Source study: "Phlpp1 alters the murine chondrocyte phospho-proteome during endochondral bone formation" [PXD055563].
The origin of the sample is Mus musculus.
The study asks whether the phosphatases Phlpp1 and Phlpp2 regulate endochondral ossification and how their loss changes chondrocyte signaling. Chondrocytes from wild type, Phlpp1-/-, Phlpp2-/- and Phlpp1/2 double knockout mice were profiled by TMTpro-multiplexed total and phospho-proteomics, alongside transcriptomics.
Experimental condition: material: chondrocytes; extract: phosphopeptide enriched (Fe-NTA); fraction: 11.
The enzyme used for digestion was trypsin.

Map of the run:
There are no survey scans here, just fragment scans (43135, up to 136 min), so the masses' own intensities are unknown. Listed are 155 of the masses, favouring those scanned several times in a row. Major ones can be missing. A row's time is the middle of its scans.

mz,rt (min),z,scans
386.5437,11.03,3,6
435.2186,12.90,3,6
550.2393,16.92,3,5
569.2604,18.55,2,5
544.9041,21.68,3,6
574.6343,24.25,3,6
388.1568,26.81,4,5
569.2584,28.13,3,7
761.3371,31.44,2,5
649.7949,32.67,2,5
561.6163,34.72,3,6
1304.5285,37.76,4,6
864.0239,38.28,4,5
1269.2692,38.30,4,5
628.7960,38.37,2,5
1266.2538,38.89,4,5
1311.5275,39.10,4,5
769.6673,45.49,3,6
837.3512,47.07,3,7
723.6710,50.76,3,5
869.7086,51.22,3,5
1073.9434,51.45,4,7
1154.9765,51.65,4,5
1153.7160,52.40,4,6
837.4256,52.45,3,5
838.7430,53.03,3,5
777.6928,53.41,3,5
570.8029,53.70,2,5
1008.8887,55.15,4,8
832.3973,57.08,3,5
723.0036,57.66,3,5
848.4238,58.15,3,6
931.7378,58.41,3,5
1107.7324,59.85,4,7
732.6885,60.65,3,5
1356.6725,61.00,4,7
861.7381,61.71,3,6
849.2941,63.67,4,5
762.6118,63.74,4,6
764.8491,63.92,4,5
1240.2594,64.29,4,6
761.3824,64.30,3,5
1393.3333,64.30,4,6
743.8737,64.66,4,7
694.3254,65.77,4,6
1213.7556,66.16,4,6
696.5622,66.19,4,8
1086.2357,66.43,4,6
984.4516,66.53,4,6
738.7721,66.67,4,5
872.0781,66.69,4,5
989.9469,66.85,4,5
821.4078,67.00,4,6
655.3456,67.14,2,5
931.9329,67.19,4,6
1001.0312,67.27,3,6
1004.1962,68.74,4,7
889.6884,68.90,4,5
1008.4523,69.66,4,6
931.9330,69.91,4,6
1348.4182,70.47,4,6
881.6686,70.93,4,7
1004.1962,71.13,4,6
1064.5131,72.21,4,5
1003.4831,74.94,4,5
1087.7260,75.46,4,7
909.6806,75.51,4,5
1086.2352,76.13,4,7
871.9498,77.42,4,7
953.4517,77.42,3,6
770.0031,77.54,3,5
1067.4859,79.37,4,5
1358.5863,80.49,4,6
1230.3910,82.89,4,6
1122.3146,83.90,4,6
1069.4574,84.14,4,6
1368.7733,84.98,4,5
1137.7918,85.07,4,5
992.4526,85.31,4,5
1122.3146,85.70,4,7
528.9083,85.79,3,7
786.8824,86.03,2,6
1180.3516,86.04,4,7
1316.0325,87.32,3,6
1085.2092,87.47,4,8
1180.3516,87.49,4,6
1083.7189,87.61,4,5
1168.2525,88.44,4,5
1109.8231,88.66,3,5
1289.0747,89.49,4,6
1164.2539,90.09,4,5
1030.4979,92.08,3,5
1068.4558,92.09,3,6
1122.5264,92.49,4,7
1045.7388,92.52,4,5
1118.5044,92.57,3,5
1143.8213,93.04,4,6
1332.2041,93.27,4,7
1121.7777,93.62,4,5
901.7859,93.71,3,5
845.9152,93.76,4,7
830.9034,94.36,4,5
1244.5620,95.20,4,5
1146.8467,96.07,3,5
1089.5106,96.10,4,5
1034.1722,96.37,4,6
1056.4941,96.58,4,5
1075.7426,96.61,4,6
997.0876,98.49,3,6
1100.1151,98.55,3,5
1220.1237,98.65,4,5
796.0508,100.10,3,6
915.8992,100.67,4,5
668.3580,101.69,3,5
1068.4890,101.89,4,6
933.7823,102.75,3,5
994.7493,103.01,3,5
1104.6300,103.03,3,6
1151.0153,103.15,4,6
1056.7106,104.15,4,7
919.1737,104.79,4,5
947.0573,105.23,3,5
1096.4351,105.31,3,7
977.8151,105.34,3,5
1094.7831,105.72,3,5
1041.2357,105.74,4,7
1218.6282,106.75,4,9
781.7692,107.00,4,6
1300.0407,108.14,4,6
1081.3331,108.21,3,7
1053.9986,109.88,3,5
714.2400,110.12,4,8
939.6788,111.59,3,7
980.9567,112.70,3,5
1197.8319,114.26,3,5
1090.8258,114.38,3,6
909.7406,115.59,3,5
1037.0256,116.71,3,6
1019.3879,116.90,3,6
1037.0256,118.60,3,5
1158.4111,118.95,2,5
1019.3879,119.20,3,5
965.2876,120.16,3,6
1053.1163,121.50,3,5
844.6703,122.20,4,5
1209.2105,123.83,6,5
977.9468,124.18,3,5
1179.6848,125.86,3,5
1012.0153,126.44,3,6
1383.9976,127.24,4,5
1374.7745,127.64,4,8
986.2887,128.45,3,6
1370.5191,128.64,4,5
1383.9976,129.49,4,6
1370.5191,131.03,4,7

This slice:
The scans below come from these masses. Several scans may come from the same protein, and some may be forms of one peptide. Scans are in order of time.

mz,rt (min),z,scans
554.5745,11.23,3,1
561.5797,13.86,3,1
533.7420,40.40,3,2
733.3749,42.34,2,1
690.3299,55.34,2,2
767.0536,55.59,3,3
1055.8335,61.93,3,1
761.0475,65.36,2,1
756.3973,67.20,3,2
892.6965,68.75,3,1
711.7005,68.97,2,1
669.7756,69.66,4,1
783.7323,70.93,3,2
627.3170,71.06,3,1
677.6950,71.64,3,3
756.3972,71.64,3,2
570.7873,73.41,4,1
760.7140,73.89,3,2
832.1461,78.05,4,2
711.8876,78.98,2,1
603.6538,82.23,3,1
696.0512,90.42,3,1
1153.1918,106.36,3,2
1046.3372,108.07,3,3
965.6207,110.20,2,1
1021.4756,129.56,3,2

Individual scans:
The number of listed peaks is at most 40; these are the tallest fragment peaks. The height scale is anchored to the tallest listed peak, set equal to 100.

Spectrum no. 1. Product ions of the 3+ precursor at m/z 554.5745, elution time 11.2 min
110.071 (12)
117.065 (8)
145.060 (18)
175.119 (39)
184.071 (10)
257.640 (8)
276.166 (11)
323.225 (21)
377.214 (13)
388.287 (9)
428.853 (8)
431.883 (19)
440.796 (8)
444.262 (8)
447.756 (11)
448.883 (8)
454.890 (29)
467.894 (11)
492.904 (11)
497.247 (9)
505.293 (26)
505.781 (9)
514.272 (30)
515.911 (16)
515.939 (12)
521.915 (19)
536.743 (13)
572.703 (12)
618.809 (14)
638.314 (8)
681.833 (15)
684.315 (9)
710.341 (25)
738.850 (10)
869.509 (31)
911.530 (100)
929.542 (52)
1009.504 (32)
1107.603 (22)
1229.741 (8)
Peptide: [+304.2071]-S[+79.9663]GGSGSESDHTTR 0.25 / [+304.2071]-SGGS[+79.9663]GSESDHTTR 0.20 / [+304.2071]-SGGSGSES[+79.9663]DHTTR 0.15 / [+304.2071]-SGGSGS[+79.9663]ESDHTTR 0.15
These differ only in where the modification sits.
Source protein: Segment polarity protein dishevelled homolog DVL-3 (Dvl3, Q61062), if the peptide is right
Marked peaks (top candidate):
| m/z | ion |
|---|---|
| 175.119 | y(1)+ |
| 514.272 | y(4)+ |
| 521.915 | prec-H3PO4+++ |
| 377.214 | y(3)+ |
| 110.071 | imm(H) |
| 276.166 | y(2)+ |
| 497.247 | y(4)-NH3+ |
| 257.640 | y(4)++ |

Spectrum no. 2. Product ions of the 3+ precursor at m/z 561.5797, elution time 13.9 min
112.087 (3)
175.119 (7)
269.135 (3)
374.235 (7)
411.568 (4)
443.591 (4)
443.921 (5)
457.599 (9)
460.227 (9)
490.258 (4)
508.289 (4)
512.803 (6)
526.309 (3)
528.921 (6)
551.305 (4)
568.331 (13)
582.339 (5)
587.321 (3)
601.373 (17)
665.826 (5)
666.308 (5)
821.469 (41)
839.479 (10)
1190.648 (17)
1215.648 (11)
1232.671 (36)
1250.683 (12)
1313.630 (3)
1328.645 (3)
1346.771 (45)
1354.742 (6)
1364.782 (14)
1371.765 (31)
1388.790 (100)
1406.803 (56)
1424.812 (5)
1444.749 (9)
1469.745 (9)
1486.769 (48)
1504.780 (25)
Peptide: not identified

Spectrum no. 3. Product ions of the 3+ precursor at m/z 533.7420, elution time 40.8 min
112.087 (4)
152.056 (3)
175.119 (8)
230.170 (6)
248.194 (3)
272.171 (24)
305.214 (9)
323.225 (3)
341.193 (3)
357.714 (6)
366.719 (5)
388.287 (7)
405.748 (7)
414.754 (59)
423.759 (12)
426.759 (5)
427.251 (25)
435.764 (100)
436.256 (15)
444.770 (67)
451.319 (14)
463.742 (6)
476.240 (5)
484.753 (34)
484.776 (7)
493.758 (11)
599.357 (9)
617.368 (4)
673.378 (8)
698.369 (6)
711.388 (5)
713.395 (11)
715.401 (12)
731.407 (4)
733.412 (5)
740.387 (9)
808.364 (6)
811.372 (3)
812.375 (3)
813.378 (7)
Peptide: unassigned

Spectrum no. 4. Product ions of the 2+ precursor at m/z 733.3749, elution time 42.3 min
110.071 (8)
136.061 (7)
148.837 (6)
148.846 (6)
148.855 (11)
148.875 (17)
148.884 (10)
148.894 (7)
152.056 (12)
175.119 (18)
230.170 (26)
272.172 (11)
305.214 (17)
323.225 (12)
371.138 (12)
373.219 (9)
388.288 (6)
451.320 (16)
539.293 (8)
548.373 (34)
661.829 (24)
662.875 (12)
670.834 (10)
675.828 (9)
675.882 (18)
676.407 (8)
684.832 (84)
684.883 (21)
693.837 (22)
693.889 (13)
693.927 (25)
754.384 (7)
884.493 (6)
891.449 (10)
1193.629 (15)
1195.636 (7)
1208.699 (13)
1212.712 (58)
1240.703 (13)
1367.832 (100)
Peptide: [+304.2071]-T[+79.9663]SESEPK[+304.2071] 0.10 / [+304.2071]-TS[+79.9663]ESEPK[+304.2071] 0.10 / [+304.2071]-TSES[+79.9663]EPK[+304.2071] 0.05
These differ only in where the modification sits.
Source protein: TP53-binding protein 1 (Tp53bp1, P70399), if the peptide is right
Marked peaks (top candidate):
| m/z | ion |
|---|---|
| 548.373 | y(2)+ |
| 305.214 | whole tag |
| 451.320 | y(1)+ |

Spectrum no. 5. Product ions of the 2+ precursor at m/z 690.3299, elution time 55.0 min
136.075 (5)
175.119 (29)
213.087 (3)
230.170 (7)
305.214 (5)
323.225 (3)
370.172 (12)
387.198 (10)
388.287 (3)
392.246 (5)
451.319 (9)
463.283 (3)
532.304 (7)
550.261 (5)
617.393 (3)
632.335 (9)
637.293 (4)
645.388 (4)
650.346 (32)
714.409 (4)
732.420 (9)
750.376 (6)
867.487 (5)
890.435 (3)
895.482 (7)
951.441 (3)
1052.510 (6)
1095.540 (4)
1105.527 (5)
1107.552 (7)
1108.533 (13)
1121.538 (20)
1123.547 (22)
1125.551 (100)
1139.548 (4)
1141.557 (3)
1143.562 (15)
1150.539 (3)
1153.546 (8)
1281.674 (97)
Peptide: [+304.2071]-SAS[+79.9663]LSYPDR 0.99
Source protein: Metal transporter CNNM4 (Cnnm4, Q69ZF7)
Marked peaks:
| m/z | ion |
|---|---|
| 175.119 | y(1)+ |
| 370.172 | y(3)-NH3+ |
| 387.198 | y(3)+ |
| 732.420 | b(5)-H3PO4+ |
| 895.482 | b(6)-H3PO4+ |
| 532.304 | b(3)-H3PO4+ |
| 750.376 | y(6)+ |
| 550.261 | y(4)+ |
| 305.214 | whole tag |
| 392.246 | b(1)+ |
| 136.075 | imm(Y) |
| 645.388 | b(4)-H3PO4+ |
| 637.293 | y(5)+ |
| 890.435 | y(8)-H3PO4+ |
| 463.283 | b(2)+ |

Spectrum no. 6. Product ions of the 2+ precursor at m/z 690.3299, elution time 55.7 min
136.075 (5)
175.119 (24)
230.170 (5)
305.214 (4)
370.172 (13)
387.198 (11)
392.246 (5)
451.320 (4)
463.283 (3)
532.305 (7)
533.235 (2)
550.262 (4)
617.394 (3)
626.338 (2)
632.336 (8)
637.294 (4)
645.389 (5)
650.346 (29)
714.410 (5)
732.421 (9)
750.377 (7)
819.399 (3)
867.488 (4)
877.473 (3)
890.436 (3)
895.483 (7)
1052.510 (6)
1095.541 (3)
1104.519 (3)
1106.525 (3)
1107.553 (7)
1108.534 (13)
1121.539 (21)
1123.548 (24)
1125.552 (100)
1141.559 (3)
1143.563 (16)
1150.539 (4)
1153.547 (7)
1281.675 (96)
The same precursor as scan 5. Shared peaks include that scan's b(1)+, b(2)+, y(1)+, y(3)+, y(4)+, y(5)+ and y(6)+.
Peptide: [+304.2071]-SAS[+79.9663]LSYPDR 0.99
Source protein: Metal transporter CNNM4 (Cnnm4, Q69ZF7)
Marked peaks:
| m/z | ion |
|---|---|
| 175.119 | y(1)+ |
| 370.172 | y(3)-NH3+ |
| 387.198 | y(3)+ |
| 732.421 | b(5)-H3PO4+ |
| 895.483 | b(6)-H3PO4+ |
| 1107.553 | b(8)-H3PO4+ |
| 750.377 | y(6)+ |
| 532.305 | b(3)-H3PO4+ |
| 136.075 | imm(Y) |
| 392.246 | b(1)+ |
| 645.389 | b(4)-H3PO4+ |
| 637.294 | y(5)+ |
| 550.262 | y(4)+ |
| 305.214 | whole tag |
| 890.436 | y(8)-H3PO4+ |
| 819.399 | y(7)-H3PO4+ |
| 463.283 | b(2)+ |
| 533.235 | y(4)-NH3+ |

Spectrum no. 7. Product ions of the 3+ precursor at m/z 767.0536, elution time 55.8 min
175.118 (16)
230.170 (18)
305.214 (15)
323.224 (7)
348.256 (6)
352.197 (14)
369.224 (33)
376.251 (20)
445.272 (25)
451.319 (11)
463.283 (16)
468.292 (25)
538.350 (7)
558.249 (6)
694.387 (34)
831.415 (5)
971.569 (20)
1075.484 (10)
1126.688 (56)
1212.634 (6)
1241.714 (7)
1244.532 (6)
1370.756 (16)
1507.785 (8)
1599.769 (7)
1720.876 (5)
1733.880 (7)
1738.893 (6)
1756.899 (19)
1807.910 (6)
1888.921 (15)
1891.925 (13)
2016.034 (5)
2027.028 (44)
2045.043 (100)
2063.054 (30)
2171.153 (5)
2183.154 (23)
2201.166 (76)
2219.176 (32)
Peptide: [+304.2071]-ASPS[+79.9663]SDEDK[+304.2071]PEVPPR 0.45 / [+304.2071]-ASPSS[+79.9663]DEDK[+304.2071]PEVPPR 0.40 / [+304.2071]-AS[+79.9663]PSSDEDK[+304.2071]PEVPPR 0.15
These differ only in where the modification sits.
Source protein: ERBB receptor feedback inhibitor 1 (Errfi1, Q99JZ7)
Marked peaks (top candidate):
| m/z | ion |
|---|---|
| 1126.688 | y(7)+ |
| 694.387 | y(6)+ |
| 369.224 | y(3)+ |
| 468.292 | y(4)+ |
| 445.272 | b(2)-H2O+ |
| 376.251 | b(1)+ |
| 1370.756 | y(9)+ |
| 463.283 | b(2)+ |
| 175.118 | y(1)+ |
| 305.214 | whole tag |
| 352.197 | y(3)-NH3+ |
| 1075.484 | b(8)-H3PO4+ |
| 1507.785 | b(9)-H3PO4+ |
| 1241.714 | y(8)+ |
| 1733.880 | b(11)-H3PO4+ |
| 348.256 | a(1)+ |
| 1738.893 | y(13)-H3PO4+ |
| 831.415 | b(6)-H3PO4+ |

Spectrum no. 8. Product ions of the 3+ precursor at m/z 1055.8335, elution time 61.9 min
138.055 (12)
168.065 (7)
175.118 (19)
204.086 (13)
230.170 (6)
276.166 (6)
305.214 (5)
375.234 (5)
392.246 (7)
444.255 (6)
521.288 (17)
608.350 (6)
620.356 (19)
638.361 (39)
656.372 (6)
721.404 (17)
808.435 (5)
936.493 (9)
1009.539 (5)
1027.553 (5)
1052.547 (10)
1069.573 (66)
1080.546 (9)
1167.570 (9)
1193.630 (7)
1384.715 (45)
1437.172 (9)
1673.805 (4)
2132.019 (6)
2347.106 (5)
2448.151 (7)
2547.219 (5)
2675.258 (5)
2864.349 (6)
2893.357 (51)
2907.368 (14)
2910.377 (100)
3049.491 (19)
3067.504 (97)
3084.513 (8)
Peptide: [+304.2071]-SEVTSQSGLSNSSDSLDSSTRPPS[+79.9663]VTR 0.80 / [+304.2071]-SEVTSQSGLSNSSDSLDSS[+79.9663]TRPPSVTR 0.10 / [+304.2071]-SEVTSQSGLSNSSDSLDSST[+79.9663]RPPSVTR 0.05
These differ only in where the modification sits.
Source protein: Disks large-associated protein 4 (Dlgap4, B1AZP2)
Marked peaks (top candidate):
| m/z | ion |
|---|---|
| 1069.573 | y(10)-H3PO4+ |
| 1384.715 | y(13)-H3PO4+ |
| 638.361 | y(6)-H3PO4+ |
| 620.356 | b(3)+ |
| 175.118 | y(1)+ |
| 521.288 | b(2)+ |
| 721.404 | b(4)+ |
| 1052.547 | a(8)+ |
| 1080.546 | b(8)+ |
| 936.493 | b(6)+ |
| 1193.630 | b(9)+ |
| 392.246 | b(1)+ |
| 2448.151 | y(24)-H3PO4+ |
| 276.166 | y(2)+ |
| 2132.019 | y(21)-H3PO4+ |
| 444.255 | y(4)-H3PO4+ |
| 808.435 | b(5)+ |
| 305.214 | whole tag |
| 2547.219 | y(25)-H3PO4+ |
| 2347.106 | y(23)-H3PO4+ |
| 375.234 | y(3)+ |
| 1673.805 | y(16)-H3PO4+ |

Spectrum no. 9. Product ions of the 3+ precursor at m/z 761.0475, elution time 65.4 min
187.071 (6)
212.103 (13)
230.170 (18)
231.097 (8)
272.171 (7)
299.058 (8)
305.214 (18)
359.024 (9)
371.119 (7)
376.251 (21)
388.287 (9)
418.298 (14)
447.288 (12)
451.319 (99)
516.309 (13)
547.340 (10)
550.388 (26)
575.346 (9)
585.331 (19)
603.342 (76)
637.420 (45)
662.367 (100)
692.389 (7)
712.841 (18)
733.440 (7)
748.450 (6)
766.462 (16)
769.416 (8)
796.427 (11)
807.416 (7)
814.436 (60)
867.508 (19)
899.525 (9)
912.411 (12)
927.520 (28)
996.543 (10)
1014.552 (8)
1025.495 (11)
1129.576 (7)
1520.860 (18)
Peptide: [+304.2071]-AAS[+79.9663]SPNLSN[+0.9840]GETESVK[+304.2071] via the M+1 peak 0.90
Source protein: non-specific serine/threonine protein kinase (mKIAA0687, Q6ZQ68)
Marked peaks:
| m/z | ion |
|---|---|
| 451.319 | y(1)+ |
| 603.342 | b(4)-H3PO4+ |
| 814.436 | b(6)-H3PO4+ |
| 637.420 | y(3)+ |
| 927.520 | b(7)-H3PO4+ |
| 550.388 | y(2)+ |
| 376.251 | b(1)+ |
| 867.508 | y(5)+ |
| 305.214 | whole tag |
| 766.462 | y(4)+ |
| 516.309 | b(3)-H3PO4+ |
| 212.103 | internal PN |
| 912.411 | b(6)+ |
| 447.288 | b(2)+ |
| 1025.495 | b(7)+ |
| 996.543 | y(6)+ |
| 1014.552 | b(8)-H3PO4+ |
| 231.097 | internal ET |
| 1129.576 | b(9)-H3PO4+ |
| 187.071 | internal GE |
| 748.450 | y(4)-H2O+ |

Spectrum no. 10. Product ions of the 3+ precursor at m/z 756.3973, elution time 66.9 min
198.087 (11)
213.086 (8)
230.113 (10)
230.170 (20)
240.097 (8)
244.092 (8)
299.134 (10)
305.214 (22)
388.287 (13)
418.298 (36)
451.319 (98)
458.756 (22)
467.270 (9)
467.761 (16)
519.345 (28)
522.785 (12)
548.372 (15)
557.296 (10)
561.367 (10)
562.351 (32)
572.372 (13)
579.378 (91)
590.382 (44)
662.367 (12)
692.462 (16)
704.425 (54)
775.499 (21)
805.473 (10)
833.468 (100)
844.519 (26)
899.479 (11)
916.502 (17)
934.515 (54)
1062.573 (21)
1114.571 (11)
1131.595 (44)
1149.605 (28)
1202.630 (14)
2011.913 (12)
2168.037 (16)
Peptide: [+304.2071]-LTANETQSASST[+79.9663]LQK[+304.2071] 0.60 / [+304.2071]-LTANETQSASS[+79.9663]TLQK[+304.2071] 0.25 / [+304.2071]-LTANETQSAS[+79.9663]STLQK[+304.2071] 0.15
These differ only in where the modification sits.
Source protein: non-specific serine/threonine protein kinase (mKIAA0687, Q6ZQ68)
Marked peaks (top candidate):
| m/z | ion |
|---|---|
| 833.468 | b(5)+ |
| 451.319 | y(1)+ |
| 579.378 | y(2)+ |
| 934.515 | b(6)+ |
| 704.425 | b(4)+ |
| 1131.595 | b(8)-H2O+ |
| 590.382 | b(3)+ |
| 418.298 | b(1)+ |
| 562.351 | y(2)-NH3+ |
| 519.345 | b(2)+ |
| 1149.605 | b(8)+ |
| 305.214 | whole tag |
| 775.499 | y(4)-H3PO4+ |
| 1062.573 | b(7)+ |
| 916.502 | b(6)-H2O+ |
| 692.462 | y(3)+ |
| 1202.630 | b(9)-H2O+ |
| 572.372 | b(3)-H2O+ |
| 561.367 | y(2)-H2O+ |
| 230.113 | internal TQ |
| 805.473 | a(5)+ |
| 244.092 | internal NE |

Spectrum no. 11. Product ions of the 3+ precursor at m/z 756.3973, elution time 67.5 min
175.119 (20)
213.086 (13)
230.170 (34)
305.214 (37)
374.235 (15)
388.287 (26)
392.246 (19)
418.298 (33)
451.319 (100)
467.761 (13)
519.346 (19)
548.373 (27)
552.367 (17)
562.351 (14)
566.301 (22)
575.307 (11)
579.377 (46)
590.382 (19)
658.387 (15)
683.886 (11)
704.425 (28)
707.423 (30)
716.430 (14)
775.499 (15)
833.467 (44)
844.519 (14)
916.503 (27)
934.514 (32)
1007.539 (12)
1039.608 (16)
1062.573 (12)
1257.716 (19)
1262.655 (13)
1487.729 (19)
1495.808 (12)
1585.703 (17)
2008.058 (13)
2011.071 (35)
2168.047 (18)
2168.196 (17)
Peptide: [+304.2071]-LTANETQSASST[+79.9663]LQK[+304.2071] 0.65 / [+304.2071]-LTANETQSASS[+79.9663]TLQK[+304.2071] 0.20 / [+304.2071]-LTANETQSAS[+79.9663]STLQK[+304.2071] 0.10
These differ only in where the modification sits.
Source protein: non-specific serine/threonine protein kinase (mKIAA0687, Q6ZQ68)
Marked peaks (top candidate):
| m/z | ion |
|---|---|
| 451.319 | y(1)+ |
| 579.377 | y(2)+ |
| 833.467 | b(5)+ |
| 305.214 | whole tag |
| 418.298 | b(1)+ |
| 934.514 | b(6)+ |
| 704.425 | b(4)+ |
| 916.503 | b(6)-H2O+ |
| 590.382 | b(3)+ |
| 519.346 | b(2)+ |
| 775.499 | y(4)-H3PO4+ |
| 562.351 | y(2)-NH3+ |
| 1062.573 | b(7)+ |

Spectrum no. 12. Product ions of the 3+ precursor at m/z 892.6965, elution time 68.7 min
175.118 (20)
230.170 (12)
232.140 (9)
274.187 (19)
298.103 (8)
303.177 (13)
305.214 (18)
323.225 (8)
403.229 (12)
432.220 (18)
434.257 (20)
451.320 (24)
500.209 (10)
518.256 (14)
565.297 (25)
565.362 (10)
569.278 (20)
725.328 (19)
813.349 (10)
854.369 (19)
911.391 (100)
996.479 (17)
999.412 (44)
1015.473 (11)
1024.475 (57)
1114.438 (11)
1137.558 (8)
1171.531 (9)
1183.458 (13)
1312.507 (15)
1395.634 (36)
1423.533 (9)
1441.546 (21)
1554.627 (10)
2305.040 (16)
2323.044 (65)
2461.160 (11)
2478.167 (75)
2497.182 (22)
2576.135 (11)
Peptide: [+304.2071]-EMC[+57.0215]EGLLEES[+79.9663]DGEDEHEAGR 0.99
Source protein: Ribosome biogenesis protein NOP53 (Nop53, Q8BK35)
Marked peaks:
| m/z | ion |
|---|---|
| 911.391 | b(5)+ |
| 1024.475 | b(6)+ |
| 999.412 | y(9)+ |
| 1395.634 | b(9)+ |
| 565.297 | b(2)+ |
| 1441.546 | y(13)-H3PO4+ |
| 175.118 | y(1)+ |
| 569.278 | y(5)+ |
| 434.257 | b(1)+ |
| 725.328 | b(3)+ |
| 854.369 | b(4)+ |
| 305.214 | whole tag |
| 432.220 | y(4)+ |
| 996.479 | a(6)+ |
| 1312.507 | y(12)-H3PO4+ |
| 303.177 | y(3)+ |
| 1183.458 | y(11)-H3PO4+ |
| 1114.438 | y(10)+ |
| 500.209 | y(9)++ |
| 1554.627 | y(14)-H3PO4+ |
| 813.349 | y(7)+ |
| 232.140 | y(2)+ |
| 1137.558 | b(7)+ |

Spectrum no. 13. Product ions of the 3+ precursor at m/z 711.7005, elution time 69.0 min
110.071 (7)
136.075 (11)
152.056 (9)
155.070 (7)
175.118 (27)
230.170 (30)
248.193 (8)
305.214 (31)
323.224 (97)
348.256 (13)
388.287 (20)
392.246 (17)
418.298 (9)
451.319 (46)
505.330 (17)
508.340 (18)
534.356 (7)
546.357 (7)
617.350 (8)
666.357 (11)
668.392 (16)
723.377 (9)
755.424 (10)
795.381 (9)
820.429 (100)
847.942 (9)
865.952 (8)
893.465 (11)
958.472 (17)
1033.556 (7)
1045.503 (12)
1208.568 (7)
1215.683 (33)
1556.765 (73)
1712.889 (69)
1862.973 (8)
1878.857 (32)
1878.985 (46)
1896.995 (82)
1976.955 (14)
Peptide: [+304.2071]-LSDAC[+57.0215]VEESISEGK[+304.2071] via the M+1 peak 0.45
Source protein: Dystonin (Dst, Q91ZU6), if the peptide is right
Marked peaks:
| m/z | ion |
|---|---|
| 451.319 | y(1)+ |
| 305.214 | whole tag |
| 508.340 | y(2)+ |
| 505.330 | b(2)+ |
| 418.298 | b(1)+ |
| 1208.568 | b(8)+ |

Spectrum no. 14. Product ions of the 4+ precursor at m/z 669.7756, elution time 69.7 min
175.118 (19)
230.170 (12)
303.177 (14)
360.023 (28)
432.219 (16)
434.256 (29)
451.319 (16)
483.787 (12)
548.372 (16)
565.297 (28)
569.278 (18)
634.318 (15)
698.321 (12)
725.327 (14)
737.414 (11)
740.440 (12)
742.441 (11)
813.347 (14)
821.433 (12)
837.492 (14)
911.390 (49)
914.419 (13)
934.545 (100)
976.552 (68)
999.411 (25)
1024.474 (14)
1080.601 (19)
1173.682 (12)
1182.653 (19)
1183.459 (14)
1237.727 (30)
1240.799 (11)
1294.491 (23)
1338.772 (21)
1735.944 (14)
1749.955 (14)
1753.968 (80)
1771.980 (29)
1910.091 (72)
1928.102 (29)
The same neutral mass as scan 12, in a different charge state. Recurring here: that scan's b(5)+, b(6)+, y(1)+, y(3)+, y(4)+, y(5)+, y(7)+ and y(9)+.
Peptide: [+304.2071]-EMC[+57.0215]EGLLEES[+79.9663]DGEDEHEAGR 0.99
Source protein: Ribosome biogenesis protein NOP53 (Nop53, Q8BK35)
Marked peaks:
| m/z | ion |
|---|---|
| 911.390 | b(5)+ |
| 434.256 | b(1)+ |
| 565.297 | b(2)+ |
| 999.411 | y(9)+ |
| 175.118 | y(1)+ |
| 569.278 | y(5)+ |
| 432.219 | y(4)+ |
| 725.327 | b(3)+ |
| 1024.474 | b(6)+ |
| 1183.459 | y(11)-H3PO4+ |
| 813.347 | y(7)+ |
| 303.177 | y(3)+ |
| 698.321 | y(6)+ |

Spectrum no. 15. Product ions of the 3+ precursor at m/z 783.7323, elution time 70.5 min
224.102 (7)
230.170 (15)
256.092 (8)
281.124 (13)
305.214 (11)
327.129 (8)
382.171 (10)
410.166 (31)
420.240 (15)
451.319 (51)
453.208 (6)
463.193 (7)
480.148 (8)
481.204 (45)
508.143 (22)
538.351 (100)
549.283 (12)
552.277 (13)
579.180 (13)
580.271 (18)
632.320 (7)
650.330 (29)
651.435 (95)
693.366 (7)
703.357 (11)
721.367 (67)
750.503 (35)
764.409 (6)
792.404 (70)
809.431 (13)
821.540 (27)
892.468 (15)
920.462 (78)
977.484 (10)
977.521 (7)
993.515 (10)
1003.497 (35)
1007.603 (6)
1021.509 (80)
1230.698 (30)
Peptide: [+304.2071]-DETAAQTPGS[+79.9663]GEAVLSK[+304.2071] 0.98
Source protein: Transport and Golgi organization protein 1 homolog (Mia3, Q8BI84)
Marked peaks:
| m/z | ion |
|---|---|
| 538.351 | y(2)+ |
| 651.435 | y(3)+ |
| 1021.509 | b(7)+ |
| 920.462 | b(6)+ |
| 792.404 | b(5)+ |
| 721.367 | b(4)+ |
| 451.319 | y(1)+ |
| 750.503 | y(4)+ |
| 1003.497 | b(7)-H2O+ |
| 1230.698 | y(10)-H3PO4+ |
| 650.330 | b(3)+ |
| 821.540 | y(5)+ |
| 508.143 | internal PGS[+79.9663]GE |
| 892.468 | a(6)+ |
| 420.240 | b(1)+ |
| 579.180 | internal PGS[+79.9663]GEA |
| 549.283 | b(2)+ |
| 703.357 | b(4)-H2O+ |
| 305.214 | whole tag |
| 993.515 | a(7)+ |
| 632.320 | b(3)-H2O+ |
| 764.409 | a(5)+ |
| 1007.603 | y(7)+ |

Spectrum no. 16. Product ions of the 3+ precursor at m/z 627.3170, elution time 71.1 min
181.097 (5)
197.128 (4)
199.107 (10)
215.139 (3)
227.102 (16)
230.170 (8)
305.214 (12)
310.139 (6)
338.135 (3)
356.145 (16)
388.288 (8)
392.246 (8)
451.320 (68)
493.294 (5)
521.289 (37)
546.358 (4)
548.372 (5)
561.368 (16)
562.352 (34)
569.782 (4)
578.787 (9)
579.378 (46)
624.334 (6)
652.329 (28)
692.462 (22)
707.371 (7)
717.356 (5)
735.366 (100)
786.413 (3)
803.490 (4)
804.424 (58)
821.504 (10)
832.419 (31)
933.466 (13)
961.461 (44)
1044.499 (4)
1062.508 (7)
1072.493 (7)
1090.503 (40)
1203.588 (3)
Peptide: [+304.2071]-SEMT[+79.9663]PEELQK[+304.2071] 0.99
Source protein: Small nuclear ribonucleoprotein Sm D2 (Snrpd2, P62317)
Marked peaks:
| m/z | ion |
|---|---|
| 735.366 | b(4)-H3PO4+ |
| 451.320 | y(1)+ |
| 579.378 | y(2)+ |
| 961.461 | b(6)-H3PO4+ |
| 1090.503 | b(7)-H3PO4+ |
| 521.289 | b(2)+ |
| 562.352 | y(2)-NH3+ |
| 832.419 | b(5)-H3PO4+ |
| 652.329 | b(3)+ |
| 692.462 | y(3)+ |
| 356.145 | internal PEE |
| 227.102 | internal PE |
| 561.368 | y(2)-H2O+ |
| 305.214 | whole tag |
| 821.504 | y(4)+ |
| 199.107 | internal PE-CO |
| 392.246 | b(1)+ |
| 624.334 | a(3)+ |
| 493.294 | a(2)+ |
| 803.490 | y(4)-H2O+ |
| 1203.588 | b(8)-H3PO4+ |
| 338.135 | internal PEE-H2O |

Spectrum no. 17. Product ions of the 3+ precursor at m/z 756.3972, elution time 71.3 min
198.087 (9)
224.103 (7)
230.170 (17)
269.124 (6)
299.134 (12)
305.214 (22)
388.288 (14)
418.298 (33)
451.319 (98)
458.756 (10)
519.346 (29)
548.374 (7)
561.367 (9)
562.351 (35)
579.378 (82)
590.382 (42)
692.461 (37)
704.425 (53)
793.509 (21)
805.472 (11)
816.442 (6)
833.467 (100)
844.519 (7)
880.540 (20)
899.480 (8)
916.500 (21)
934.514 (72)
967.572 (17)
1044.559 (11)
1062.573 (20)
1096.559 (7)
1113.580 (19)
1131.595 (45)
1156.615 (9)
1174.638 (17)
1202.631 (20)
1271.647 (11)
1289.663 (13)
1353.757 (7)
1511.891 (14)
Peptide: [+304.2071]-LTANETQS[+79.9663]ASSTLQK[+304.2071] 0.95
Source protein: non-specific serine/threonine protein kinase (mKIAA0687, Q6ZQ68)
Marked peaks:
| m/z | ion |
|---|---|
| 833.467 | b(5)+ |
| 451.319 | y(1)+ |
| 579.378 | y(2)+ |
| 934.514 | b(6)+ |
| 704.425 | b(4)+ |
| 1131.595 | b(8)-H3PO4+ |
| 590.382 | b(3)+ |
| 692.461 | y(3)+ |
| 562.351 | y(2)-NH3+ |
| 418.298 | b(1)+ |
| 519.346 | b(2)+ |
| 305.214 | whole tag |
| 793.509 | y(4)+ |
| 916.500 | b(6)-H2O+ |
| 1062.573 | b(7)+ |
| 880.540 | y(5)+ |
| 1202.631 | b(9)-H3PO4+ |
| 967.572 | y(6)+ |
| 1289.663 | b(10)-H3PO4+ |
| 1044.559 | b(7)-H2O+ |
| 805.472 | a(5)+ |
| 561.367 | y(2)-H2O+ |
| 816.442 | b(5)-NH3+ |

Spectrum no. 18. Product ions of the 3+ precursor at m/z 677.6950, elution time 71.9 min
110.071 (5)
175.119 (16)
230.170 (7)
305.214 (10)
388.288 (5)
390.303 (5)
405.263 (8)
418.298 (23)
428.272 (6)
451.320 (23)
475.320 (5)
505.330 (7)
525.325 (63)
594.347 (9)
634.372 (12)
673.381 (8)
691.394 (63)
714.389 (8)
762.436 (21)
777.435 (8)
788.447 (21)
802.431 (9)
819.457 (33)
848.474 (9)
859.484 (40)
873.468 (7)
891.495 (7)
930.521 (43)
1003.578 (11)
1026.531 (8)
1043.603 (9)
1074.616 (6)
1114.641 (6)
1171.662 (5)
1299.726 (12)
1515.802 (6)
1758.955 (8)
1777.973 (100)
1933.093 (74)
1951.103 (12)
Peptide: [+304.2071]-LSEGPAALAGPAS[+79.9663]PPRR 0.99
Source protein: AP-4 complex accessory subunit RUSC2 (Rusc2, Q80U22)
Marked peaks:
| m/z | ion |
|---|---|
| 525.325 | y(4)+ |
| 691.394 | b(4)+ |
| 930.521 | b(7)+ |
| 859.484 | b(6)+ |
| 819.457 | y(8)-H3PO4+ |
| 418.298 | b(1)+ |
| 762.436 | y(7)-H3PO4+ |
| 788.447 | b(5)+ |
| 175.119 | y(1)+ |
| 634.372 | b(3)+ |
| 1299.726 | y(14)-H3PO4+ |
| 1003.578 | y(10)-H3PO4+ |
| 305.214 | whole tag |
| 594.347 | y(5)-H3PO4+ |
| 1043.603 | b(8)+ |
| 673.381 | b(4)-H2O+ |
| 505.330 | b(2)+ |
| 428.272 | y(3)+ |
| 1114.641 | b(9)+ |
| 1074.616 | y(11)-H3PO4+ |
| 1515.802 | y(16)-H3PO4+ |
| 390.303 | a(1)+ |
| 1171.662 | b(10)+ |

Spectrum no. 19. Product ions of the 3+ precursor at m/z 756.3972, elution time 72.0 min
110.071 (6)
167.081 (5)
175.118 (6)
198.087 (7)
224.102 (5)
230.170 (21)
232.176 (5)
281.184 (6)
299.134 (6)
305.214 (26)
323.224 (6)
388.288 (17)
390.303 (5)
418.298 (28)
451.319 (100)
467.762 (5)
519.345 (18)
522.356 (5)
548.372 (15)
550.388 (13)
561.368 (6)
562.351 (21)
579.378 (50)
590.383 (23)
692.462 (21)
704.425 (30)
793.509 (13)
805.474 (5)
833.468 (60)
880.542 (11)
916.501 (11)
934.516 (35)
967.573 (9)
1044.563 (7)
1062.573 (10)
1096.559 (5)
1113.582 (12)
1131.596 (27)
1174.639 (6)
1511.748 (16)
The same precursor as scan 17. Recurring here: that scan's b(6)+, b(7)+, y(1)+, y(2)+, y(3)+, y(4)+, y(5)+ and y(6)+.
Peptide: [+304.2071]-LTANETQS[+79.9663]ASSTLQK[+304.2071] 0.90 / [+304.2071]-LTANETQSAS[+79.9663]STLQK[+304.2071] 0.05
These differ only in where the modification sits.
Source protein: non-specific serine/threonine protein kinase (mKIAA0687, Q6ZQ68)
Marked peaks (top candidate):
| m/z | ion |
|---|---|
| 451.319 | y(1)+ |
| 833.468 | b(5)+ |
| 579.378 | y(2)+ |
| 934.516 | b(6)+ |
| 704.425 | b(4)+ |
| 418.298 | b(1)+ |
| 1131.596 | b(8)-H3PO4+ |
| 305.214 | whole tag |
| 590.383 | b(3)+ |
| 692.462 | y(3)+ |
| 562.351 | y(2)-NH3+ |
| 519.345 | b(2)+ |
| 793.509 | y(4)+ |
| 916.501 | b(6)-H2O+ |
| 880.542 | y(5)+ |
| 1062.573 | b(7)+ |
| 967.573 | y(6)+ |
| 1044.563 | b(7)-H2O+ |
| 561.368 | y(2)-H2O+ |
| 805.474 | a(5)+ |
| 390.303 | a(1)+ |

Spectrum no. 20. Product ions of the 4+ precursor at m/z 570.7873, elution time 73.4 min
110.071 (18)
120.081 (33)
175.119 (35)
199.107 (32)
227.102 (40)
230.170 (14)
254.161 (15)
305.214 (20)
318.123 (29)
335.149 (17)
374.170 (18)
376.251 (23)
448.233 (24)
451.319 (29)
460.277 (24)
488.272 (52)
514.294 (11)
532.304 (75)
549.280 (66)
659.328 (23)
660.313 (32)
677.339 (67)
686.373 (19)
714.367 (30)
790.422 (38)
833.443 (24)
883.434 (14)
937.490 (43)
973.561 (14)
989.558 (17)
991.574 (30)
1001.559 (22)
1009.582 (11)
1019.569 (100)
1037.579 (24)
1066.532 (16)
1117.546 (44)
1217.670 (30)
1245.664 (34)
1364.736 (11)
Peptide: [+304.2071]-ASS[+79.9663]PRPHPEFLQTLC[+57.0215]R 0.75 / [+304.2071]-AS[+79.9663]SPRPHPEFLQTLC[+57.0215]R 0.20
These differ only in where the modification sits.
Source protein: Integrator complex assembly factor BRAT1 (Brat1, Q8C3R1)
Marked peaks (top candidate):
| m/z | ion |
|---|---|
| 1019.569 | b(7)-H3PO4+ |
| 532.304 | b(3)-H3PO4+ |
| 677.339 | y(5)+ |
| 549.280 | y(4)+ |
| 488.272 | internal PRPH |
| 1117.546 | b(7)+ |
| 937.490 | y(7)+ |
| 227.102 | internal PE |
| 790.422 | y(6)+ |
| 175.119 | y(1)+ |
| 1245.664 | b(9)-H3PO4+ |
| 120.081 | imm(F) |
| 199.107 | internal PE-CO |
| 660.313 | y(5)-NH3+ |
| 714.367 | internal PRPHPE |
| 318.123 | y(2)-NH3+ |
| 448.233 | y(3)+ |
| 376.251 | b(1)+ |
| 659.328 | y(5)-H2O+ |
| 305.214 | whole tag |
| 110.071 | imm(H) |
| 374.170 | internal PEF |
| 335.149 | y(2)+ |
| 1066.532 | y(8)+ |
| 254.161 | internal PR |
| 883.434 | b(5)+ |

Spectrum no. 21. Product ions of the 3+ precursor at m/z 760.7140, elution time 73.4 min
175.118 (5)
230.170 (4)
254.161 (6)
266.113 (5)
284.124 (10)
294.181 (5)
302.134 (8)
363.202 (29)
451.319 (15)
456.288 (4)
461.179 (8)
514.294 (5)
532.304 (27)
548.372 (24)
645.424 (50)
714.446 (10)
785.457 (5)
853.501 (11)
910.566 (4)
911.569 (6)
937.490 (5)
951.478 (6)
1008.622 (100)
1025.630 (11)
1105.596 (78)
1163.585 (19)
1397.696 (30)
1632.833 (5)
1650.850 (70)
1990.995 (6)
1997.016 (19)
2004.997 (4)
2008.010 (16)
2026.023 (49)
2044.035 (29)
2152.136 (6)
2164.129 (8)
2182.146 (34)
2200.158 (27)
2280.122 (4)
Peptide: [+304.2071]-ASS[+79.9663]PRPHPEFLQTLC[+57.0215]R 0.85 / [+304.2071]-AS[+79.9663]SPRPHPEFLQTLC[+57.0215]R 0.05
These differ only in where the modification sits.
Source protein: Integrator complex assembly factor BRAT1 (Brat1, Q8C3R1)
Marked peaks (top candidate):
| m/z | ion |
|---|---|
| 1650.850 | y(13)+ |
| 1397.696 | y(11)+ |
| 532.304 | b(3)-H3PO4+ |
| 1163.585 | y(9)+ |
| 785.457 | b(5)-H3PO4+ |
| 1632.833 | y(13)-H2O+ |
| 175.118 | y(1)+ |
| 937.490 | y(7)+ |
| 2280.122 | prec+ |

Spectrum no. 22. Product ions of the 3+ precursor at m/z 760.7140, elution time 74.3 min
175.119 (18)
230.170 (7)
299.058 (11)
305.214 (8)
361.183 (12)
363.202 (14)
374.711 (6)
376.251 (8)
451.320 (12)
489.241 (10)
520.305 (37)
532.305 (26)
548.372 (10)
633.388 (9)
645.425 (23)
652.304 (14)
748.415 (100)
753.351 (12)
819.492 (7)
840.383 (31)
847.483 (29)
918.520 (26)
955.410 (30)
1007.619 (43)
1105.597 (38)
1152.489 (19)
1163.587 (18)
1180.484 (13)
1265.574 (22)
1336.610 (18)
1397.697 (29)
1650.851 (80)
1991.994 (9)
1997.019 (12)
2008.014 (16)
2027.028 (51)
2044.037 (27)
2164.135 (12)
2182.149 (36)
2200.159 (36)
The same precursor as scan 21. Recurring here: scan 21's y(1)+, y(9)+, y(11)+ and y(13)+.
Peptide: [+304.2071]-ASS[+79.9663]PRPHPEFLQTLC[+57.0215]R 0.85 / [+304.2071]-AS[+79.9663]SPRPHPEFLQTLC[+57.0215]R 0.05
These differ only in where the modification sits.
Source protein: Integrator complex assembly factor BRAT1 (Brat1, Q8C3R1)
Marked peaks (top candidate):
| m/z | ion |
|---|---|
| 1650.851 | y(13)+ |
| 1397.697 | y(11)+ |
| 532.305 | b(3)-H3PO4+ |
| 175.119 | y(1)+ |
| 1163.587 | y(9)+ |
| 376.251 | b(1)+ |
| 305.214 | whole tag |

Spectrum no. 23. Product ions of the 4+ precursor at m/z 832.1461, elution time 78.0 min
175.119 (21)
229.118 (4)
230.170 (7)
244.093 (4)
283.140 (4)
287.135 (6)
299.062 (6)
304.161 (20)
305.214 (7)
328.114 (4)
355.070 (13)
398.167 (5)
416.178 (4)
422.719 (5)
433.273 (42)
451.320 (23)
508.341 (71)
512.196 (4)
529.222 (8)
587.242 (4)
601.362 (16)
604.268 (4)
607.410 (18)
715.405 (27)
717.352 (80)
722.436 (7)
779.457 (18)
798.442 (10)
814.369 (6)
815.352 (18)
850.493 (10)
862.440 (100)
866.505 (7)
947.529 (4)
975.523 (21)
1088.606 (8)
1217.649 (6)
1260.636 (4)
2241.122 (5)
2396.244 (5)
Peptide: [+304.2071]-QPANM[+15.9949]ILETGQES[+79.9663]ETTSEEAGDVGK[+304.2071] 0.25 / [+304.2071]-QPANM[+15.9949]ILETGQESETTS[+79.9663]EEAGDVGK[+304.2071] 0.25 / [+304.2071]-QPANM[+15.9949]ILET[+79.9663]GQESETTSEEAGDVGK[+304.2071] 0.15 / [+304.2071]-QPANM[+15.9949]ILETGQESET[+79.9663]TSEEAGDVGK[+304.2071] 0.15
These differ only in where the modification sits.
Source protein: Transport and Golgi organization protein 1 homolog (Mia3, Q8BI84)
Marked peaks (top candidate):
| m/z | ion |
|---|---|
| 862.440 | b(5)+ |
| 508.341 | y(2)+ |
| 433.273 | b(1)+ |
| 715.405 | b(4)+ |
| 451.320 | y(1)+ |
| 975.523 | b(6)+ |
| 607.410 | y(3)+ |
| 779.457 | y(5)+ |
| 601.362 | b(3)+ |
| 798.442 | b(5)-CH4SO+ |
| 850.493 | y(6)+ |
| 1088.606 | b(7)+ |
| 722.436 | y(4)+ |
| 305.214 | whole tag |
| 1217.649 | b(8)+ |
| 287.135 | internal TGQ |
| 416.178 | internal ETGQ |
| 283.140 | internal PAN |
| 244.093 | internal AGD |
| 947.529 | a(6)+ |

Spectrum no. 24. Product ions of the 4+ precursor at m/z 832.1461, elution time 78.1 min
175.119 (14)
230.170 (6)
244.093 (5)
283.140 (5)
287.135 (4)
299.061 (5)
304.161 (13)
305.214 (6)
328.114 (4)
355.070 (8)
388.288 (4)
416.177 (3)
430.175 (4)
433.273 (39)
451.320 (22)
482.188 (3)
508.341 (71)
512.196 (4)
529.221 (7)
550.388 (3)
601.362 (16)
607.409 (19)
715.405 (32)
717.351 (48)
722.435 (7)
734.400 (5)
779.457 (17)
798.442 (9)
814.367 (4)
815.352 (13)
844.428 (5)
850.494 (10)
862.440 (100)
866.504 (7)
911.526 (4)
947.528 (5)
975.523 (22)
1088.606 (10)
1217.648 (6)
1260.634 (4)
Peptide: [+304.2071]-QPANM[+15.9949]ILETGQESETTS[+79.9663]EEAGDVGK[+304.2071] 0.25 / [+304.2071]-QPANM[+15.9949]ILETGQES[+79.9663]ETTSEEAGDVGK[+304.2071] 0.25 / [+304.2071]-QPANM[+15.9949]ILETGQESETT[+79.9663]SEEAGDVGK[+304.2071] 0.15 / [+304.2071]-QPANM[+15.9949]ILETGQESET[+79.9663]TSEEAGDVGK[+304.2071] 0.15
These differ only in where the modification sits.
Source protein: Transport and Golgi organization protein 1 homolog (Mia3, Q8BI84)
Marked peaks (top candidate):
| m/z | ion |
|---|---|
| 862.440 | b(5)+ |
| 508.341 | y(2)+ |
| 433.273 | b(1)+ |
| 715.405 | b(4)+ |
| 451.320 | y(1)+ |
| 975.523 | b(6)+ |
| 607.409 | y(3)+ |
| 779.457 | y(5)+ |
| 601.362 | b(3)+ |
| 1088.606 | b(7)+ |
| 850.494 | y(6)+ |
| 798.442 | b(5)-CH4SO+ |
| 722.435 | y(4)+ |
| 1217.648 | b(8)+ |
| 305.214 | whole tag |
| 244.093 | internal AGD |
| 947.528 | a(6)+ |
| 844.428 | b(5)-H2O+ |
| 283.140 | internal PAN |
| 287.135 | internal TGQ |
| 911.526 | b(6)-CH4SO+ |
| 430.175 | internal PANM[+15.9949] |
| 416.177 | internal ETGQ |

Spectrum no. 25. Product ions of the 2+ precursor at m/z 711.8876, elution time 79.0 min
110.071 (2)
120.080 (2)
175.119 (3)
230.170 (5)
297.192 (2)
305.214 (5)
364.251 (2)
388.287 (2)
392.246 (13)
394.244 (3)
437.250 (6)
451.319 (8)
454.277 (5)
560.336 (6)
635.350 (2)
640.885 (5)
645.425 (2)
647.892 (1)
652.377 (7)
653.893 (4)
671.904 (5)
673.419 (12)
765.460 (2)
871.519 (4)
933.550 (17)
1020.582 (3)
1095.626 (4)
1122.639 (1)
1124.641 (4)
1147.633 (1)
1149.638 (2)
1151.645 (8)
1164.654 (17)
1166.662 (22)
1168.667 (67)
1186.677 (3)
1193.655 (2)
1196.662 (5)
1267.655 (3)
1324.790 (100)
Peptide: [+304.2071]-SPALPTPLS[+79.9663]R 0.98
Source protein: Metal transporter CNNM4 (Cnnm4, Q69ZF7)
Marked peaks:
| m/z | ion |
|---|---|
| 933.550 | y(9)-H3PO4+ |
| 392.246 | b(1)+ |
| 673.419 | b(4)+ |
| 652.377 | y(6)-H3PO4+ |
| 560.336 | b(3)+ |
| 454.277 | y(4)-H3PO4+ |
| 305.214 | whole tag |
| 871.519 | b(6)+ |
| 175.119 | y(1)+ |
| 364.251 | a(1)+ |
| 645.425 | a(4)+ |
| 765.460 | y(7)-H3PO4+ |

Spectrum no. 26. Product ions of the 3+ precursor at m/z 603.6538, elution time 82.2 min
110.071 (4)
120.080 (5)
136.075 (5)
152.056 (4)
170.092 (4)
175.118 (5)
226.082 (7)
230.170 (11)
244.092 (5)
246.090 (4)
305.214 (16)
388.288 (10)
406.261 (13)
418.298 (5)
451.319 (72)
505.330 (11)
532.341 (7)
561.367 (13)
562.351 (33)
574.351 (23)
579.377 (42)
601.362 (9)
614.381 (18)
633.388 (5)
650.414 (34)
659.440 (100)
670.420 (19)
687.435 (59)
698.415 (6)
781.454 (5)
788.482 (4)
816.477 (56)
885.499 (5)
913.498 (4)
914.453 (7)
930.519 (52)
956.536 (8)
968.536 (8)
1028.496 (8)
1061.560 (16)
Peptide: [+304.2071]-TVS[+79.9663]LENMAQK[+304.2071] 0.99
Source protein: Dystonin (Dst, Q91ZU6)
Marked peaks:
| m/z | ion |
|---|---|
| 451.319 | y(1)+ |
| 687.435 | b(4)-H3PO4+ |
| 816.477 | b(5)-H3PO4+ |
| 930.519 | b(6)-H3PO4+ |
| 579.377 | y(2)+ |
| 650.414 | y(3)+ |
| 562.351 | y(2)-NH3+ |
| 574.351 | b(3)-H3PO4+ |
| 1061.560 | b(7)-H3PO4+ |
| 305.214 | whole tag |
| 406.261 | b(1)+ |
| 561.367 | y(2)-H2O+ |
| 505.330 | b(2)+ |
| 1028.496 | b(6)+ |
| 914.453 | b(5)+ |
| 226.082 | internal EN-H2O |
| 244.092 | internal EN |
| 633.388 | y(3)-NH3+ |
| 781.454 | y(4)+ |
| 246.090 | internal NM |

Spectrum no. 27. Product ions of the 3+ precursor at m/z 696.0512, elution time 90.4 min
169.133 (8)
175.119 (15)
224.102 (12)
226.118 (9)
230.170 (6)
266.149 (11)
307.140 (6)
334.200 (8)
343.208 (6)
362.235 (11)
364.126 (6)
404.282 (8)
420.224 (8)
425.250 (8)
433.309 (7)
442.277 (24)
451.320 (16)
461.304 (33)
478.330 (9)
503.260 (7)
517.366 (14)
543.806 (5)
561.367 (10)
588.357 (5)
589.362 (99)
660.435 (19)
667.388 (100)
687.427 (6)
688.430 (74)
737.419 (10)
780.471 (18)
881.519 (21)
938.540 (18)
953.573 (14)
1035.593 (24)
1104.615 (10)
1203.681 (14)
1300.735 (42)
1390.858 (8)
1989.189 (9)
Peptide: [+304.2071]-GVQVPVS[+79.9663]PGTIPQPVAR 0.99
Source protein: Protein Jade-1 (Jade1, Q6ZPI0)
Marked peaks:
| m/z | ion |
|---|---|
| 667.388 | y(6)+ |
| 589.362 | b(3)+ |
| 688.430 | b(4)+ |
| 1300.735 | y(13)-H3PO4+ |
| 461.304 | b(2)+ |
| 442.277 | y(4)+ |
| 1035.593 | y(10)+ |
| 881.519 | y(8)+ |
| 660.435 | a(4)+ |
| 938.540 | y(9)+ |
| 780.471 | y(7)+ |
| 175.119 | y(1)+ |
| 953.573 | b(7)-H3PO4+ |
| 1203.681 | y(12)-H3PO4+ |
| 362.235 | b(1)+ |
| 1104.615 | y(11)-H3PO4+ |
| 561.367 | a(3)+ |
| 226.118 | internal PQ |
| 334.200 | y(6)++ |
| 425.250 | y(4)-NH3+ |
| 433.309 | a(2)+ |
| 364.126 | internal PVS[+79.9663] |

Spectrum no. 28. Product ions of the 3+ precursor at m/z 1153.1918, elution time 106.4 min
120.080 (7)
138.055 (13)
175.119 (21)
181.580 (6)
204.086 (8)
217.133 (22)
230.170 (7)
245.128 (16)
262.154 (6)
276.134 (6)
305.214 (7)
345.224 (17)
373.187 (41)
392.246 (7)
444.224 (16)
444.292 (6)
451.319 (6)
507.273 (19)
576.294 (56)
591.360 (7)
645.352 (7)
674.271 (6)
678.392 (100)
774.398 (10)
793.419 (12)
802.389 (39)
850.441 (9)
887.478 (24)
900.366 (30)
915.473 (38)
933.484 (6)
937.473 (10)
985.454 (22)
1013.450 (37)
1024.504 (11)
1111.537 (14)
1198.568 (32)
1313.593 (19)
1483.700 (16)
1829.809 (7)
Peptide: [+304.2071]-SDSPEIPFQAAT[+79.9663]GSSDGLDSSSSGN[+0.9840]SFVGLR 0.90
Source protein: TP53-binding protein 1 (Tp53bp1, P70399)
Marked peaks:
| m/z | ion |
|---|---|
| 678.392 | y(6)+ |
| 576.294 | b(3)-H2O+ |
| 373.187 | internal PFQ |
| 802.389 | b(5)-H2O+ |
| 915.473 | b(6)-H2O+ |
| 1198.568 | y(12)+ |
| 217.133 | internal PF-CO |
| 175.119 | y(1)+ |
| 507.273 | b(2)+ |
| 1313.593 | y(13)+ |
| 345.224 | y(3)+ |
| 444.224 | internal PFQA |
| 1483.700 | y(15)+ |
| 245.128 | internal PF |
| 1111.537 | y(11)+ |
| 793.419 | y(7)+ |
| 1024.504 | y(10)+ |
| 937.473 | y(9)+ |
| 850.441 | y(8)+ |
| 591.360 | y(5)+ |
| 305.214 | whole tag |
| 1829.809 | y(19)+ |
| 392.246 | b(1)+ |
| 120.080 | imm(F) |
| 444.292 | y(4)+ |
| 276.134 | internal FQ |
| 933.484 | b(6)+ |

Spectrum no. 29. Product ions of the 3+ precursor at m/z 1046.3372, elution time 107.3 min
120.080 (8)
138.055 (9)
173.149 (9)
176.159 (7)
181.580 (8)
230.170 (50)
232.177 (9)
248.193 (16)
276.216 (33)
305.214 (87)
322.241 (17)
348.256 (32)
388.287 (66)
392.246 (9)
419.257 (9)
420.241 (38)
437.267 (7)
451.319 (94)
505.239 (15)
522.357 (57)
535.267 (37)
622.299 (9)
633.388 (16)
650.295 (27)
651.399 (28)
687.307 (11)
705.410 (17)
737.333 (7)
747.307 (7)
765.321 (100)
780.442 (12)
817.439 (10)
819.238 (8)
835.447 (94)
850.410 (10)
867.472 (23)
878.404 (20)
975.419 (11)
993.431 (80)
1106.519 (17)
Peptide: not identified

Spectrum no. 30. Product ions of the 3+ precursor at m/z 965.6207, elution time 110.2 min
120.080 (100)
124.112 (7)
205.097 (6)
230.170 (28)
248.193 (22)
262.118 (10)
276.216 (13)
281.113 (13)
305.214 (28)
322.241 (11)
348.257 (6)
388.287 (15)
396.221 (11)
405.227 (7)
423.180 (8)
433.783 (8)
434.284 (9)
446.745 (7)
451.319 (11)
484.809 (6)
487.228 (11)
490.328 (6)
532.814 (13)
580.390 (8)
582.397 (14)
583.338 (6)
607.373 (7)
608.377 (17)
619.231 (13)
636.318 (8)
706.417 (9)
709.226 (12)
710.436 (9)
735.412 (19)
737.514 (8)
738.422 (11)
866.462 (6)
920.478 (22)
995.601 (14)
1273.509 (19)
Peptide: [+304.2071]-K[+304.2071]EEK[+304.2071]K[+304.2071]PPPPVPK[+304.2071] 0.25
Source protein: Disks large-associated protein 4 (Dlgap4, B1AZP2), if the peptide is right
Marked peaks:
| m/z | ion |
|---|---|
| 305.214 | whole tag |
| 995.601 | b(3)+ |
| 451.319 | y(1)+ |
| 737.514 | b(1)+ |
| 433.783 | b(2)++ |

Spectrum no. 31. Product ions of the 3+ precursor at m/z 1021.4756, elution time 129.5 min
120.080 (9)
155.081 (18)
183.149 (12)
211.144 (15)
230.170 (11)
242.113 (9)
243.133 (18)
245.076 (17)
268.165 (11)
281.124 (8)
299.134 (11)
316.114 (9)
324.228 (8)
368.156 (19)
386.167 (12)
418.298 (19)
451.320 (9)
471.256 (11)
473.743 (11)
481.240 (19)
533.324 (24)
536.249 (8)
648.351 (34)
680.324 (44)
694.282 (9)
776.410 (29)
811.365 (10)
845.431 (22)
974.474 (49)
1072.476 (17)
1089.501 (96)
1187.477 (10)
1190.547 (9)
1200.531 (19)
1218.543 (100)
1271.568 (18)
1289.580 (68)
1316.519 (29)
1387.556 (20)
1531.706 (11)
Peptide: [+304.2071]-LDDQS[+79.9663]EDEALELEGPLIMPGSGSIY 0.99
Source protein: Fermitin family homolog 2 (Fermt2, Q8CIB5)
Marked peaks:
| m/z | ion |
|---|---|
| 1218.543 | b(8)-H3PO4+ |
| 1089.501 | b(7)-H3PO4+ |
| 1289.580 | b(9)-H3PO4+ |
| 974.474 | b(6)-H3PO4+ |
| 680.324 | y(7)+ |
| 648.351 | b(3)+ |
| 1316.519 | b(8)+ |
| 776.410 | b(4)+ |
| 533.324 | b(2)+ |
| 845.431 | b(5)-H3PO4+ |
| 1387.556 | b(9)+ |
| 418.298 | b(1)+ |
| 155.081 | internal GP |
| 243.133 | internal LE |
| 245.076 | internal ED |
| 211.144 | internal PL |
| 183.149 | internal PL-CO |
| 386.167 | internal PGSGS |
| 1531.706 | b(11)-H3PO4+ |
| 299.134 | internal PGSG |
| 268.165 | internal GPL |
| 811.365 | y(8)+ |
| 1187.477 | b(7)+ |
| 316.114 | internal DEA |
| 242.113 | internal PGS |
| 324.228 | internal PLI |

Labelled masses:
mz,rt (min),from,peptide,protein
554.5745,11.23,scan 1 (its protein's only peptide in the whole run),[+304.2071]-S[+79.9663]GGSGSESDHTTR (only a guess),"Dvl3, if the peptide is right (rests on one peptide)"
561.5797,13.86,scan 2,no label,-
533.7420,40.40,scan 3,no label,-
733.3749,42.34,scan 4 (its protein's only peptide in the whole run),[+304.2071]-T[+79.9663]SESEPK[+304.2071] (only a guess),"Tp53bp1, if the peptide is right (rests on one peptide)"
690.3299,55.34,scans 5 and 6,[+304.2071]-SAS[+79.9663]LSYPDR,Cnnm4
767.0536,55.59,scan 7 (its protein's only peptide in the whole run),[+304.2071]-ASPS[+79.9663]SDEDK[+304.2071]PEVPPR (site uncertain),Errfi1 (rests on one peptide)
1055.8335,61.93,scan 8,[+304.2071]-SEVTSQSGLSNSSDSLDSSTRPPS[+79.9663]VTR (site uncertain),Dlgap4
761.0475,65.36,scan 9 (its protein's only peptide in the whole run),[+304.2071]-AAS[+79.9663]SPNLSN[+0.9840]GETESVK[+304.2071] via the M+1 peak,non-specific serine/threonine protein kinase (Q6ZQ68) (rests on one peptide)
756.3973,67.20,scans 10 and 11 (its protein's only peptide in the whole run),[+304.2071]-LTANETQSASST[+79.9663]LQK[+304.2071] (site uncertain),non-specific serine/threonine protein kinase (Q6ZQ68) (rests on one peptide)
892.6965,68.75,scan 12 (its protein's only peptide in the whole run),[+304.2071]-EMC[+57.0215]EGLLEES[+79.9663]DGEDEHEAGR,Nop53 (rests on one peptide)
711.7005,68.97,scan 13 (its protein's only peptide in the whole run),[+304.2071]-LSDAC[+57.0215]VEESISEGK[+304.2071] via the M+1 peak (only a guess),"Dst, if the peptide is right (rests on one peptide)"
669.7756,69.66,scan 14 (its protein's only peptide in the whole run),[+304.2071]-EMC[+57.0215]EGLLEES[+79.9663]DGEDEHEAGR,Nop53 (rests on one peptide)
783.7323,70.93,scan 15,[+304.2071]-DETAAQTPGS[+79.9663]GEAVLSK[+304.2071],Mia3
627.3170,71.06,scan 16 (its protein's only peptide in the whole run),[+304.2071]-SEMT[+79.9663]PEELQK[+304.2071],Snrpd2 (rests on one peptide)
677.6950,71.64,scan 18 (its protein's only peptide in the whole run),[+304.2071]-LSEGPAALAGPAS[+79.9663]PPRR,Rusc2 (rests on one peptide)
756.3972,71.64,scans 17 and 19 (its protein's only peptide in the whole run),[+304.2071]-LTANETQS[+79.9663]ASSTLQK[+304.2071],non-specific serine/threonine protein kinase (Q6ZQ68) (rests on one peptide)
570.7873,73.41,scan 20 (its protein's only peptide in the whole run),[+304.2071]-ASS[+79.9663]PRPHPEFLQTLC[+57.0215]R (site uncertain),Brat1 (rests on one peptide)
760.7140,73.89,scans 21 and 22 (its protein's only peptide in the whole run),[+304.2071]-ASS[+79.9663]PRPHPEFLQTLC[+57.0215]R (site uncertain),Brat1 (rests on one peptide)
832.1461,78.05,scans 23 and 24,[+304.2071]-QPANM[+15.9949]ILETGQESETTS[+79.9663]EEAGDVGK[+304.2071] (site uncertain),Mia3
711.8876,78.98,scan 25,[+304.2071]-SPALPTPLS[+79.9663]R,Cnnm4
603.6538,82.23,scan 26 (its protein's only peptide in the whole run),[+304.2071]-TVS[+79.9663]LENMAQK[+304.2071],Dst (rests on one peptide)
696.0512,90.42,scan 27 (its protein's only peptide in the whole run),[+304.2071]-GVQVPVS[+79.9663]PGTIPQPVAR,Jade1 (rests on one peptide)
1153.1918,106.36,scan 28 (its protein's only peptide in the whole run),[+304.2071]-SDSPEIPFQAAT[+79.9663]GSSDGLDSSSSGN[+0.9840]SFVGLR,Tp53bp1 (rests on one peptide)
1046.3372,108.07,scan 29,no label,-
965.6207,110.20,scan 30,[+304.2071]-K[+304.2071]EEK[+304.2071]K[+304.2071]PPPPVPK[+304.2071] (only a guess),"Dlgap4, if the peptide is right"
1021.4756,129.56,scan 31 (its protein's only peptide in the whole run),[+304.2071]-LDDQS[+79.9663]EDEALELEGPLIMPGSGSIY,Fermt2 (rests on one peptide)

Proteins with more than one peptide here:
- Scans 5, 6 and 25: 2 peptides of Metal transporter CNNM4 (Cnnm4, Q69ZF7). These scans cover residues 649-667 of its 771 residues.
- Scans 9, 10, 11, 17 and 19: 2 peptides of non-specific serine/threonine protein kinase (mKIAA0687, Q6ZQ68). These scans cover residues 750-765 and 851-865 of its 1255 residues.
- Scans 15, 23 and 24: 2 peptides of Transport and Golgi organization protein 1 homolog (Mia3, Q8BI84). These scans cover residues 756-780 and 811-827 of its 1930 residues.